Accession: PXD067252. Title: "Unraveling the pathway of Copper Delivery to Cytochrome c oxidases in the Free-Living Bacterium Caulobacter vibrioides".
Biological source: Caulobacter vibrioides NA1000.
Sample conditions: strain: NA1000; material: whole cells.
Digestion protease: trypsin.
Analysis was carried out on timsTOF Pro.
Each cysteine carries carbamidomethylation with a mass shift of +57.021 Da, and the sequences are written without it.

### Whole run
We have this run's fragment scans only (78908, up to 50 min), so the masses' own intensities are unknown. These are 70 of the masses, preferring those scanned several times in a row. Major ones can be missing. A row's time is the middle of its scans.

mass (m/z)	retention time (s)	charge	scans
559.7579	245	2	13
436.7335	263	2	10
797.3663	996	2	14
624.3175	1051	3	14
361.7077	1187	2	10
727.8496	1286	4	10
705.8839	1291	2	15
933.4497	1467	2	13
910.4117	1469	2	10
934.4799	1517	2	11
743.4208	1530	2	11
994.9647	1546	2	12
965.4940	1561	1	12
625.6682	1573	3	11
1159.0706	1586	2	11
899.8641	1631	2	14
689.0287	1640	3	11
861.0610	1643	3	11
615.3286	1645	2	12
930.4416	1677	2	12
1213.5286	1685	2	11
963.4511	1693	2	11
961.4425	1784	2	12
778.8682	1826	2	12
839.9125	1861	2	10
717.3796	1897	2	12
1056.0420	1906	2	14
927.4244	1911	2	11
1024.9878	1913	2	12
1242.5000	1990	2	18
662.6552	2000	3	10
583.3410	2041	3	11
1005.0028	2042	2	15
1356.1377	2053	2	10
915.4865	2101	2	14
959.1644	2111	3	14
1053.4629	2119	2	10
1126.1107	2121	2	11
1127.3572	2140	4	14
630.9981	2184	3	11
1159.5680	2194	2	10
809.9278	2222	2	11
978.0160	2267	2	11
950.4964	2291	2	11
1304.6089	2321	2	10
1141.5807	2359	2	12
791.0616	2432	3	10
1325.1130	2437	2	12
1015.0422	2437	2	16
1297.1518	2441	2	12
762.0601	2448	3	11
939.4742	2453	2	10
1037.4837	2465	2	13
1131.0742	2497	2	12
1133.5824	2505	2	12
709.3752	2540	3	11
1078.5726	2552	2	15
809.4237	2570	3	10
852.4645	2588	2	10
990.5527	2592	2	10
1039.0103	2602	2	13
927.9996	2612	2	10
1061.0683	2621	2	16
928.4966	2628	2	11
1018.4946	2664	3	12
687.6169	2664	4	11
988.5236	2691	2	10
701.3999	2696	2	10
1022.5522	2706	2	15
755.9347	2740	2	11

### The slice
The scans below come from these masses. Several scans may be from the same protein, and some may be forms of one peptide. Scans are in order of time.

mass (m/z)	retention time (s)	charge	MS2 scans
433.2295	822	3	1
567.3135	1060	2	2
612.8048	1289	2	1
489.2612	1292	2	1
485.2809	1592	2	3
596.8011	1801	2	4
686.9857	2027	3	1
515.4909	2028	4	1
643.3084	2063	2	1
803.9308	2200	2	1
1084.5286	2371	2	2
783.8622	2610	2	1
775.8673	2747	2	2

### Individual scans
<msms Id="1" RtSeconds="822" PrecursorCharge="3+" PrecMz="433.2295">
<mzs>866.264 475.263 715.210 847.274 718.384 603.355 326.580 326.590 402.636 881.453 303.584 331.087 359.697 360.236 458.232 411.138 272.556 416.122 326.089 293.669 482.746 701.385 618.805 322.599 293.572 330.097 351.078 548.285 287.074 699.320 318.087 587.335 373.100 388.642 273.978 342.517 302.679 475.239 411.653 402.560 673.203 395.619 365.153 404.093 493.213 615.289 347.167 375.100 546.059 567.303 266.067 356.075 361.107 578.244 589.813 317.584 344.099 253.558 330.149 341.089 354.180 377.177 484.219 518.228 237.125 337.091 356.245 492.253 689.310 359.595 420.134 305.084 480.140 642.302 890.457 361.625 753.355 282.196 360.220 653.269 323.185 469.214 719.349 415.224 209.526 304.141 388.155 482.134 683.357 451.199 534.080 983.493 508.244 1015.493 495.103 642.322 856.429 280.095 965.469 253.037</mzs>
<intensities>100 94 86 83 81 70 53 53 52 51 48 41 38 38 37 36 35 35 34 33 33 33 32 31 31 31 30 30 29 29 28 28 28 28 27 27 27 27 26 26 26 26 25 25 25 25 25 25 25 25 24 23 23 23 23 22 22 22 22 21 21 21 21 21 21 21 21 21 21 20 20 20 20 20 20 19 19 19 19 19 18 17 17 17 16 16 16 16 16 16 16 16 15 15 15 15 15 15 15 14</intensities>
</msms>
Assignment: TTLTYDKDGRK, probability 0.99
From: AcrR-family transcriptional regulator (CCNA_03453, A0A0H3CD48)
Annotated peaks: 475.263: y4, 718.384: y6, 603.355: y5, 881.453: y7, 359.697: y6(2+), 360.236: y3, 458.232: y4-NH3, 293.669: y5-NH3(2+), 482.746: y8-H2O(2+), 589.813: y10-H2O(2+), 965.469: y8-NH3

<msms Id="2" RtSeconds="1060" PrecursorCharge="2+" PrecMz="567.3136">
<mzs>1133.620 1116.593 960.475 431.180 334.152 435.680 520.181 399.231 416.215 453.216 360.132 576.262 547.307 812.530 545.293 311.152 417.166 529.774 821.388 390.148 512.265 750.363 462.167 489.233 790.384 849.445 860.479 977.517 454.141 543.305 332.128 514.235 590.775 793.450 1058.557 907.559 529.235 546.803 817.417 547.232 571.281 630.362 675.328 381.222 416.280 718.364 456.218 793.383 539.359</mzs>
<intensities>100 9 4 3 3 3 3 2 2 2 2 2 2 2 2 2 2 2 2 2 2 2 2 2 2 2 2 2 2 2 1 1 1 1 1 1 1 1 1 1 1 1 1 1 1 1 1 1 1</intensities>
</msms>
Assignment: RQGAGTFVAAR, probability 0.90
From: GntR-family transcriptional regulator (CCNA_00454, A0A0H3C5X5)
Annotated peaks: 1133.620: precursor, 960.475: y10-NH3, 399.231: y4-NH3, 453.216: b5-NH3, 849.445: y9, 977.517: y10, 817.417: b8, 718.364: b7

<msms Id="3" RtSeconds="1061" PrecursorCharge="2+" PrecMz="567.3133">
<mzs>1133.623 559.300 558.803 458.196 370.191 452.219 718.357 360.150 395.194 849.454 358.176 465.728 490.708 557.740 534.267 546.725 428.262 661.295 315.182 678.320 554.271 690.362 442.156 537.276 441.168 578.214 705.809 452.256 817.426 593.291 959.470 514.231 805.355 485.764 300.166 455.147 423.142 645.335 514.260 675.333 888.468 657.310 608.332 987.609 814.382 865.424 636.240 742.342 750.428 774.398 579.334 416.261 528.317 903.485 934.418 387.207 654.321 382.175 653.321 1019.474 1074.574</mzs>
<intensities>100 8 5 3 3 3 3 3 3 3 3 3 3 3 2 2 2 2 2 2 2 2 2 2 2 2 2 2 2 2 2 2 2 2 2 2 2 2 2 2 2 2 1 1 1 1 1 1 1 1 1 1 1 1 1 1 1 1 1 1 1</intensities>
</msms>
Same precursor as scan 2 and at about the same time. Shared peaks include that scan's b7, b8 and y9.
Assignment: RQGAGTFVAAR, probability 0.90
From: GntR-family transcriptional regulator (CCNA_00454, A0A0H3C5X5)
Annotated peaks: 558.803: precursor-NH3(2+), 718.357: b7, 849.454: y9, 554.271: b6-NH3, 690.362: a7, 817.426: b8, 300.166: y3-NH3, 888.468: b9, 416.261: y4

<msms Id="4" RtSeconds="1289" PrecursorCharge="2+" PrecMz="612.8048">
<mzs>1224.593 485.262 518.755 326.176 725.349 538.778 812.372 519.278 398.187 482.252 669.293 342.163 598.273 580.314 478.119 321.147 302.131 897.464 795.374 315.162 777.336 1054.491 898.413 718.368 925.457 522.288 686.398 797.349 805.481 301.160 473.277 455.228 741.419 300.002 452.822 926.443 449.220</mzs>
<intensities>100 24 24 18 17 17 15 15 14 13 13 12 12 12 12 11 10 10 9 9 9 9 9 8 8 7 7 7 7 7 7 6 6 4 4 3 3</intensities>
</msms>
Assignment: AVEISHSYYR, probability 0.90
From: a variant or close relative of GntR-family transcriptional regulator (CCNA_00454, A0A0H3C5X5)
Annotated peaks: 1224.593: precursor, 518.755: y8-H2O(2+), 725.349: y5, 812.372: y6, 482.252: b5-H2O, 1054.491: y8, 925.457: y7

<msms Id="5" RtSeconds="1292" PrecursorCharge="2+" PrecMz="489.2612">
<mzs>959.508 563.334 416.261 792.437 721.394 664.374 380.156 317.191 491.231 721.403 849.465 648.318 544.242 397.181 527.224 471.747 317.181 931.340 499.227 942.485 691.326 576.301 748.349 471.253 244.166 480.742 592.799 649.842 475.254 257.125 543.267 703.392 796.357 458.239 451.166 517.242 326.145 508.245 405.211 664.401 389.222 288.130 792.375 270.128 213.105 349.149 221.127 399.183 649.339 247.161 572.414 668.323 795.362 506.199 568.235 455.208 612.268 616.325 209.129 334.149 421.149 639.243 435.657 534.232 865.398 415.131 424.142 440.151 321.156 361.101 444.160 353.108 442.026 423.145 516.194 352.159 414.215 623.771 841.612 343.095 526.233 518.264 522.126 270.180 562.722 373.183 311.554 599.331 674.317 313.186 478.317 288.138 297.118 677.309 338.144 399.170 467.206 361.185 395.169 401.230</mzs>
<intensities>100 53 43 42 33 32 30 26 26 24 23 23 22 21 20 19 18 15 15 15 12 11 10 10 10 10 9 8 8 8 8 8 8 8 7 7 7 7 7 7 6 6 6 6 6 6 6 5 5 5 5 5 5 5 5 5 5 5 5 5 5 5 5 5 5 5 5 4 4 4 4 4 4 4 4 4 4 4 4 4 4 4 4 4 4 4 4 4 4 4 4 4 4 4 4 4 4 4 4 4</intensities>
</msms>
Assignment: QGAGTFVAAR, probability 0.99
From: GntR-family transcriptional regulator (CCNA_00454, A0A0H3C5X5)
Annotated peaks: 563.334: y5, 416.261: y4, 792.437: y8, 664.374: y6, 317.191: y3, 721.403: y7, 849.465: y9, 544.242: b6-H2O, 397.181: b5-H2O, 480.742: precursor-NH3(2+), 257.125: b3, 703.392: y7-H2O, 405.211: internal GTFV, 389.222: internal FVAA, 297.118: b4-NH3

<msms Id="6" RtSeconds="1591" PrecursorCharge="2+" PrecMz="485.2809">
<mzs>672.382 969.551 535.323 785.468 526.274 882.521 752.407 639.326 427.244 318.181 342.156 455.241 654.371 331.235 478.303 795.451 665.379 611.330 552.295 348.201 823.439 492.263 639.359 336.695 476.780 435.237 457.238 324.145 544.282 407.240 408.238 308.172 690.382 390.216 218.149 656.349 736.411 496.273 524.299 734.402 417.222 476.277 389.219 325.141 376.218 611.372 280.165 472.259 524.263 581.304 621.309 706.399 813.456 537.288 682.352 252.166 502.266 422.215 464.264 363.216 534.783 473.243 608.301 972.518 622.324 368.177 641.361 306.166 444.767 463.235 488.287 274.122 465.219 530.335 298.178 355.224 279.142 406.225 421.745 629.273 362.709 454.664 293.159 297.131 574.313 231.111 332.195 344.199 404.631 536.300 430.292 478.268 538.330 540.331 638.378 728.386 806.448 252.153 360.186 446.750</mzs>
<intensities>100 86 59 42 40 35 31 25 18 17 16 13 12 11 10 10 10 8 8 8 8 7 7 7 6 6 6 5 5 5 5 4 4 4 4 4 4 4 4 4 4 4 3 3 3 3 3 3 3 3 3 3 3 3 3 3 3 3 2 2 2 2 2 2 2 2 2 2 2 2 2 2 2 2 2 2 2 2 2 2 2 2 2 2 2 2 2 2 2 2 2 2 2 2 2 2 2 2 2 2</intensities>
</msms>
Assignment: SPIHGFLAK, probability 0.99
From: Methylmalonyl CoA epimerase (CCNA_02011, A0A0H3C7Z1)
Annotated peaks: 672.382: y6, 969.551: precursor, 535.323: y5, 785.468: y7, 882.521: y8, 752.407: b7, 639.326: b6, 318.181: internal GFL, 342.156: internal HGF, 455.241: internal IHGF, 331.235: y3, 478.303: y4, 795.451: a8, 665.379: internal PIHGFL, 611.330: a6, 552.295: internal PIHGF, 348.201: internal PIH, 823.439: b8, 492.263: b5, 336.695: y6(2+), 435.237: b4, 407.240: a4, 308.172: internal IHG, 218.149: y2, 734.402: b7-H2O, 417.222: b4-H2O, 476.277: precursor-H2O(2+), 389.219: internal GFLA, 280.165: b3-H2O, 621.309: b6-H2O, 464.264: a5, 298.178: b3, 332.195: internal FLA

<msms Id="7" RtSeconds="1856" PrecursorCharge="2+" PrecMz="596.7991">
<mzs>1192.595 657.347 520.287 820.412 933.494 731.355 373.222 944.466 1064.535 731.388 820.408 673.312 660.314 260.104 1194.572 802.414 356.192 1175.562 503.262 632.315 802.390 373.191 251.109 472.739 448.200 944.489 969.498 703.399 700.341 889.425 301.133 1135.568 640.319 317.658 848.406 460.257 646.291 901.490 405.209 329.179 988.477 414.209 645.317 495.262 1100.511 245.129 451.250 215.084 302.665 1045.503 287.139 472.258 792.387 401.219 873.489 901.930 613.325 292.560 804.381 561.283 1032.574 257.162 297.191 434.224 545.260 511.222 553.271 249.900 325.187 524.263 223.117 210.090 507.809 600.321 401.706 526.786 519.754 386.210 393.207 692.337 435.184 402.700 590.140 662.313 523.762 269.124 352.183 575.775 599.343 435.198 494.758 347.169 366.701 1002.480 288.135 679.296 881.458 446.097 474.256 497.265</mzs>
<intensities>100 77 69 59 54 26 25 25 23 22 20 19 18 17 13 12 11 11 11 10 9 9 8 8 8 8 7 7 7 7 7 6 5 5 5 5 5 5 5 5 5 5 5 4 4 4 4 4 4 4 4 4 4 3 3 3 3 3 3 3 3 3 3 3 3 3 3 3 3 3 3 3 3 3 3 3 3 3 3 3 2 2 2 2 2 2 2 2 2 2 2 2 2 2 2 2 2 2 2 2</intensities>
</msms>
Assignment: GAMLYHFPTR, probability 0.99
From: AcrR-family transcriptional regulator (CCNA_03453, A0A0H3CD48)
Annotated peaks: 1192.595: precursor, 657.347: y5, 520.287: y4, 820.412: y6, 933.494: y7, 373.222: y3, 1064.535: y8, 673.312: b6, 260.104: b3, 356.192: y3-NH3, 503.262: y4-NH3, 802.390: y6-H2O, 373.191: b4, 448.200: internal YHF, 1135.568: y9, 640.319: y5-NH3, 329.179: y5(2+), 645.317: a6, 245.129: internal FP, 561.283: internal LYHF, 524.263: y8-NH3(2+), 401.706: y6-H2O(2+), 523.762: y8-H2O(2+)
Looks chimeric with: ARQEFVAVSAAGMAPER, charge 3, m/z 597.31; its peaks: 632.315: b5, 660.314: y6, 731.355: y7, 731.388: b6, 889.425: y9, 901.490: b8

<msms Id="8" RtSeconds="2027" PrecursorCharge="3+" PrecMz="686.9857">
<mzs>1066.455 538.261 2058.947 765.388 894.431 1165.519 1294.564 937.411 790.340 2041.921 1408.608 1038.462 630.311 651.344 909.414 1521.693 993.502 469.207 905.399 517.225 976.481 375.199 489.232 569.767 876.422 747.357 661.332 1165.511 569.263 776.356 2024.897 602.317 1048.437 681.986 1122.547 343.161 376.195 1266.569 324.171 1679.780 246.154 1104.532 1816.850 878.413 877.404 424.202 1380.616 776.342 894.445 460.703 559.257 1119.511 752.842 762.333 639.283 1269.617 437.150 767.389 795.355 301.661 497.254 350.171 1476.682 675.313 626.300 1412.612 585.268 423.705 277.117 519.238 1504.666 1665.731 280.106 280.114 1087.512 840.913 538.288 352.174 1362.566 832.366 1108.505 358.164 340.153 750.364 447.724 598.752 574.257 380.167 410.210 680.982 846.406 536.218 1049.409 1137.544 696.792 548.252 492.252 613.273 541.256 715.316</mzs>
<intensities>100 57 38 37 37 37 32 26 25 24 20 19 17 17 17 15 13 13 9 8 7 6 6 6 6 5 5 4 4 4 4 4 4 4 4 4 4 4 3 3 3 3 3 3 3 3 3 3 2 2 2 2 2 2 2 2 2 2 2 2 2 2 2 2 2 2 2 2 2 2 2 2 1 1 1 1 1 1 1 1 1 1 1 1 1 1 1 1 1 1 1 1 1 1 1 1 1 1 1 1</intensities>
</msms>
Assignment: GGQHHICFEVENIYEAR, probability 0.99
From: Methylmalonyl CoA epimerase (CCNA_02011, A0A0H3C7Z1)
Annotated peaks: 1066.455: b9, 538.261: y4, 2058.947: precursor, 765.388: y6, 894.431: y7, 1165.519: b10, 1294.564: b11, 937.411: b8, 790.340: b7, 1408.608: b12, 1038.462: a9, 630.311: b6, 651.344: y5, 909.414: a8, 1521.693: b13, 993.502: y8, 469.207: b8(2+), 517.225: b5, 976.481: y8-NH3, 375.199: y3, 489.232: a5, 876.422: y7-H2O, 602.317: a6, 1048.437: b9-H2O, 1122.547: y9, 343.161: internal VEN, 1266.569: a11, 1679.780: y13, 246.154: y2, 1104.532: y9-H2O, 1816.850: y14, 878.413: y7-NH3 iso1, 877.404: y7-NH3, 1380.616: a12, 752.842: b13-NH3(2+), 1269.617: y10, 437.150: internal CFE, 497.254: y8(2+), 626.300: y10-H2O(2+), 1412.612: y11-NH3, 277.117: internal FE, 1504.666: b13-NH3, 352.174: a4, 358.164: internal EVE, 340.153: internal EVE-H2O, 447.724: y7(2+), 574.257: b10-H2O(2+), 380.167: b4, 680.982: precursor-H2O(3+), 536.218: internal CFEV, 715.316: y11(2+)

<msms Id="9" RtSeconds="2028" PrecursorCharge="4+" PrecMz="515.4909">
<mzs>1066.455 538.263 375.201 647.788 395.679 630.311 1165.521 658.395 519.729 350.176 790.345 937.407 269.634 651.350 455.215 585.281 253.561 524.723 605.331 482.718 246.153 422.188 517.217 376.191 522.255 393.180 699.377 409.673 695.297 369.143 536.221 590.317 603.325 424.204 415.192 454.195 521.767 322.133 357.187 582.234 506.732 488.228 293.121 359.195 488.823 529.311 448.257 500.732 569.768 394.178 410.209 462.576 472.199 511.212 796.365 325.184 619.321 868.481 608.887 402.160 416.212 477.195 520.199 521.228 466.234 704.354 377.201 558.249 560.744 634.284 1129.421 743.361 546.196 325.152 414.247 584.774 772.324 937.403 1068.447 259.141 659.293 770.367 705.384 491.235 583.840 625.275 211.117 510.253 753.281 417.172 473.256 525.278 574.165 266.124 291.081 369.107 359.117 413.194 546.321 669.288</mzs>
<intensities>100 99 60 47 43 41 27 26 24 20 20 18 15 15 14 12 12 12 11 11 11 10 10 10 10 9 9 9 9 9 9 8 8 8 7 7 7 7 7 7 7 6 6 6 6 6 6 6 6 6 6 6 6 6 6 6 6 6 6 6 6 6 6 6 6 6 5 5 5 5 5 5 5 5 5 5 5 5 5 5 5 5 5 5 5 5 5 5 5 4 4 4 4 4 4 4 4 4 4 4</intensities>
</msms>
The same neutral mass as scan 8, in a different charge state and at about the same time. The peaks in common include that scan's b7, b8, b9, b10, y2, y3, y4 and y5.
Assignment: GGQHHICFEVENIYEAR, probability 0.99
From: Methylmalonyl CoA epimerase (CCNA_02011, A0A0H3C7Z1)
Annotated peaks: 1066.455: b9, 538.263: y4, 375.201: y3, 647.788: b11(2+), 395.679: b7(2+), 630.311: b6, 1165.521: b10, 790.345: b7, 937.407: b8, 269.634: y4(2+), 651.350: y5, 524.723: b9-H2O(2+), 246.153: y2, 517.217: b5, 536.221: internal CFEV, 357.187: y3-H2O, 521.228: y4-NH3, 558.249: internal HICF, 772.324: b7-H2O, 266.124: internal QH

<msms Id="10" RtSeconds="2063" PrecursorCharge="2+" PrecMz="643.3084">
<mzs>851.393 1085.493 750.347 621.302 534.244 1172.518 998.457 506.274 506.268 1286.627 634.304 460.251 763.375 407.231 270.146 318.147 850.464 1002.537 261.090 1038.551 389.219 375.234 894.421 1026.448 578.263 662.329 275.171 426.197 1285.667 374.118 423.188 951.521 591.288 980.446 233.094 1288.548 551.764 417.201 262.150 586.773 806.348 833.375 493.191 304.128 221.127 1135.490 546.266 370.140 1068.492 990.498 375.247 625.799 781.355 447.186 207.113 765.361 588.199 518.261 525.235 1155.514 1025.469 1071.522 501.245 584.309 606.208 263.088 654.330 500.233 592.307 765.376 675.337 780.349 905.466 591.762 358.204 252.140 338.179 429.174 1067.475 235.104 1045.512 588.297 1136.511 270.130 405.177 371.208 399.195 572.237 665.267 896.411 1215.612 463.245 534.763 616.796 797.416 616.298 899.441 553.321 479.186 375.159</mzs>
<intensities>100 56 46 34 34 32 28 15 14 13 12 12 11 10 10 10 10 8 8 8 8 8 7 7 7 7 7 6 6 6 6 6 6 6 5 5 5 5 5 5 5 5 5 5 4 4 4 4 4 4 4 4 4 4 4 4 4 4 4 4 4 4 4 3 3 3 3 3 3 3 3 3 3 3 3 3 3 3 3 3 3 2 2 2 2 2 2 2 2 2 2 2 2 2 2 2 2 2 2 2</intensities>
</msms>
Assignment: LSSFTEDMISR, probability 0.99
From: GntR-family transcriptional regulator (CCNA_00454, A0A0H3C5X5)
Annotated peaks: 851.393: y7, 1085.493: y9, 750.347: y6, 621.302: y5, 534.244: y9-H2O(2+), 1172.518: y10, 998.457: y8, 506.274: y4, 634.304: precursor-H2O(2+), 270.146: b3-H2O, 375.234: y3, 426.197: y7(2+), 423.188: internal SSFT, 980.446: y8-H2O, 262.150: y2, 586.773: y10(2+), 833.375: y7-H2O, 493.191: internal FTED, 518.261: b5-H2O, 780.349: b7, 358.204: y3-NH3, 1067.475: y9-H2O

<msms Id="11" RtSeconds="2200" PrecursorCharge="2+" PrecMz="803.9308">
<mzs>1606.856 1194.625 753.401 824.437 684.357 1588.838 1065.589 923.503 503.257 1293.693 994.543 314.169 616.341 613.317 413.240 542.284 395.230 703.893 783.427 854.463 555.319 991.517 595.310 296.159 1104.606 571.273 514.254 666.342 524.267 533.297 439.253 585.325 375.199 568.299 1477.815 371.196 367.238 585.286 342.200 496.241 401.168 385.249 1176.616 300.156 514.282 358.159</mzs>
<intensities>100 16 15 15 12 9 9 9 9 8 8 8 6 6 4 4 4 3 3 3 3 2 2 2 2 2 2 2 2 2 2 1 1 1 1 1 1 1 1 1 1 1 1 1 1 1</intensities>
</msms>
Assignment: EALVEAAVAHIQAER, probability 0.99
From: AcrR-family transcriptional regulator (CCNA_03453, A0A0H3CD48)
Annotated peaks: 1606.856: precursor, 1194.625: y11, 753.401: y6, 824.437: y7, 684.357: b7, 1065.589: y10, 923.503: y8, 503.257: y4, 1293.693: y12, 994.543: y9, 314.169: b3, 616.341: y5, 613.317: b6, 413.240: b4, 542.284: b5, 395.230: b4-H2O, 703.893: y13(2+), 783.427: b8, 854.463: b9, 991.517: b10, 595.310: b6-H2O, 296.159: b3-H2O, 1104.606: b11, 666.342: b7-H2O, 524.267: b5-H2O, 533.297: y10(2+), 585.325: a6, 375.199: y3, 1477.815: y14, 371.196: internal VEAA, 342.200: internal LVE, 1176.616: y11-H2O, 300.156: internal VEA

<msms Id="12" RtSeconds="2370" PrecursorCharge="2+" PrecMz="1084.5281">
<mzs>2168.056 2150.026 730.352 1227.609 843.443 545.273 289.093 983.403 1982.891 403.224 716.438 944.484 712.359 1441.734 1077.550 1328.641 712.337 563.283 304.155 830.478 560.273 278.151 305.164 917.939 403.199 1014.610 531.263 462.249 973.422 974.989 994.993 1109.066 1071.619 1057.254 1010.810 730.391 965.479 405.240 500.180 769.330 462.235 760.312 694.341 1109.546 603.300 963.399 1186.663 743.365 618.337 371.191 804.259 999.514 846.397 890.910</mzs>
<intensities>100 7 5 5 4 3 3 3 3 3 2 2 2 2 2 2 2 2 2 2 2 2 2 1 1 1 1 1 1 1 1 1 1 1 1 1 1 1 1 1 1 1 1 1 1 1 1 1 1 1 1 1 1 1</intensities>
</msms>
Assignment: YGLQTMCEGGGLANVTIVER, probability 0.90
From: 3-ketoacyl-CoA thiolase (CCNA_00820, A0A0H3C6D4)
Annotated peaks: 2168.056: precursor, 545.273: b5-H2O, 983.403: b8, 403.224: y3, 716.438: y6, 563.283: b5, 830.478: y7, 917.939: y17(2+), 1014.610: y9, 1071.619: y10, 965.479: y18-H2O(2+), 462.235: b4

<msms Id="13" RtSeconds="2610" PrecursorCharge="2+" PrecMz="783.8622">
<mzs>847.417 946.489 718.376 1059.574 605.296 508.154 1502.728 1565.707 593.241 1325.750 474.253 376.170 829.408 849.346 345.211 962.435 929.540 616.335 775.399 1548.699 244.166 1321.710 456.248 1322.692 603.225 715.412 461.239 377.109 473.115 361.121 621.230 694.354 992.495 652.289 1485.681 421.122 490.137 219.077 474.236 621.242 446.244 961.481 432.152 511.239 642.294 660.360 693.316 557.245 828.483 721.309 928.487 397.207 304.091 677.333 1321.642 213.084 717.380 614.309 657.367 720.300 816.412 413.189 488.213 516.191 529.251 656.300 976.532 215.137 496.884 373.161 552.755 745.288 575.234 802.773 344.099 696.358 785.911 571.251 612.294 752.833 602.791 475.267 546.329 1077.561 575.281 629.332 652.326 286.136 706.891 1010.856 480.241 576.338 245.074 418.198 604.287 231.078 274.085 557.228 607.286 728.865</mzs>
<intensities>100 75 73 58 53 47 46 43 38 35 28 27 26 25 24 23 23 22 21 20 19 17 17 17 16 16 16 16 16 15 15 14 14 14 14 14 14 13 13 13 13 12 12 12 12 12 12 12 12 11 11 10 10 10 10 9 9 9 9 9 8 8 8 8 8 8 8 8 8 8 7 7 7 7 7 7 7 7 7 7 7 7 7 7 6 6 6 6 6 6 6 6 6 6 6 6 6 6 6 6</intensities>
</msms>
Assignment: DMGGM[+15.9949]LVELMETPK, probability 0.60; or DM[+15.9949]GGMLVELMETPK, probability 0.35
Localization is not certain.
From: Methylmalonyl CoA epimerase (CCNA_02011, A0A0H3C7Z1)
Annotated peaks for the leading candidate: 847.417: y7, 946.489: y8, 718.376: y6, 1059.574: y9, 605.296: y5, 508.154: b5, 593.241: a6, 474.253: y4, 829.408: y7-H2O, 849.346: b8, 345.211: y3, 962.435: b9, 244.166: y2, 456.248: y4-H2O, 603.225: b6-H2O, 361.121: b4, 490.137: b5-H2O, 219.077: a2, 621.242: b6, 928.487: y8-H2O, 304.091: b3, 720.300: b7, 652.326: y12-NH3(2+)

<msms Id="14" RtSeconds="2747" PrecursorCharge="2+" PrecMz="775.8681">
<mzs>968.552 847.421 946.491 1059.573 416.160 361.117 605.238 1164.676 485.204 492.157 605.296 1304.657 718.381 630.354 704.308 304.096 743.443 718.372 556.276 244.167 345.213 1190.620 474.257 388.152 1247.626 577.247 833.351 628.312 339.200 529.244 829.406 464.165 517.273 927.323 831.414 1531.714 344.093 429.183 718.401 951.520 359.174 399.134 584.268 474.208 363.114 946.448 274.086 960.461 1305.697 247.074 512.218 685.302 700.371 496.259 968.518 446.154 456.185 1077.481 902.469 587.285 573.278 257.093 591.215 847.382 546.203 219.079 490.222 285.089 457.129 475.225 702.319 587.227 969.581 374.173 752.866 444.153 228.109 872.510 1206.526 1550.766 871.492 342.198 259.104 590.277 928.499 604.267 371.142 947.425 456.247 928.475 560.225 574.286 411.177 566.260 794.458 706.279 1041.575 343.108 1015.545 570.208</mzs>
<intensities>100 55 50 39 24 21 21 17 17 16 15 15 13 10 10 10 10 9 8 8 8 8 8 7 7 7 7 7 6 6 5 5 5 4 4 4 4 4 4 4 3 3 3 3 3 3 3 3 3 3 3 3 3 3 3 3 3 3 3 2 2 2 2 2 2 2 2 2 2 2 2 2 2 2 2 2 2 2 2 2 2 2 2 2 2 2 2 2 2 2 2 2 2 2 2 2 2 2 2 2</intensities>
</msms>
Assignment: DMGGMLVELMETPK, probability 0.99
From: Methylmalonyl CoA epimerase (CCNA_02011, A0A0H3C7Z1)
Annotated peaks: 847.421: y7, 946.491: y8, 1059.573: y9, 361.117: b4, 605.238: b6, 492.157: b5, 605.296: y5, 1304.657: y12, 718.381: y6, 704.308: b7, 304.096: b3, 244.167: y2, 345.213: y3, 1190.620: y10, 474.257: y4, 1247.626: y11, 577.247: a6, 833.351: b8, 829.406: y7-H2O, 464.165: a5, 359.174: internal GGML, 247.074: b2, 700.371: y6-H2O, 1077.481: b10, 587.285: y5-H2O, 219.079: a2, 475.225: internal LMET, 587.227: b6-H2O, 374.173: internal ELM, 1206.526: b11, 456.247: y4-H2O, 928.475: y8-H2O, 1041.575: y9-H2O, 343.108: b4-H2O

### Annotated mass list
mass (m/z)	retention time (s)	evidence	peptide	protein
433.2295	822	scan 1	TTLTYDKDGRK	AcrR-family transcriptional regulator (A0A0H3CD48)
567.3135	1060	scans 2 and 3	RQGAGTFVAAR	GntR-family transcriptional regulator (A0A0H3C5X5)
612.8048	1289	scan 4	AVEISHSYYR	a variant or close relative of GntR-family transcriptional regulator (A0A0H3C5X5)
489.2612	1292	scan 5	QGAGTFVAAR	GntR-family transcriptional regulator (A0A0H3C5X5)
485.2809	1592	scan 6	SPIHGFLAK	Methylmalonyl CoA epimerase (A0A0H3C7Z1)
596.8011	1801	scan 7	GAMLYHFPTR	AcrR-family transcriptional regulator (A0A0H3CD48)
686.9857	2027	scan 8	GGQHHICFEVENIYEAR	Methylmalonyl CoA epimerase (A0A0H3C7Z1)
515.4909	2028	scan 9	GGQHHICFEVENIYEAR	Methylmalonyl CoA epimerase (A0A0H3C7Z1)
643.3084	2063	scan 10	LSSFTEDMISR	GntR-family transcriptional regulator (A0A0H3C5X5)
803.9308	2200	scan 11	EALVEAAVAHIQAER	AcrR-family transcriptional regulator (A0A0H3CD48)
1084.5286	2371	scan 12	YGLQTMCEGGGLANVTIVER	3-ketoacyl-CoA thiolase (A0A0H3C6D4)
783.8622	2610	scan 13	DMGGM[+15.9949]LVELMETPK (site uncertain)	Methylmalonyl CoA epimerase (A0A0H3C7Z1)
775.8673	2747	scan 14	DMGGMLVELMETPK	Methylmalonyl CoA epimerase (A0A0H3C7Z1)

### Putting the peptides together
- Scans 1, 7 and 11: 3 peptides of AcrR-family transcriptional regulator (CCNA_03453, A0A0H3CD48). These scans cover residues 50-74 and 173-183 of its 209 residues.
- Scans 2, 3, 4, 5 and 10: 4 peptides of GntR-family transcriptional regulator (CCNA_00454, A0A0H3C5X5) or of its close relatives.
- Scans 6, 8, 9, 13 and 14: 3 peptides of Methylmalonyl CoA epimerase (CCNA_02011, A0A0H3C7Z1). These scans cover residues 64-72, 76-92 and 122-135 of its 139 residues.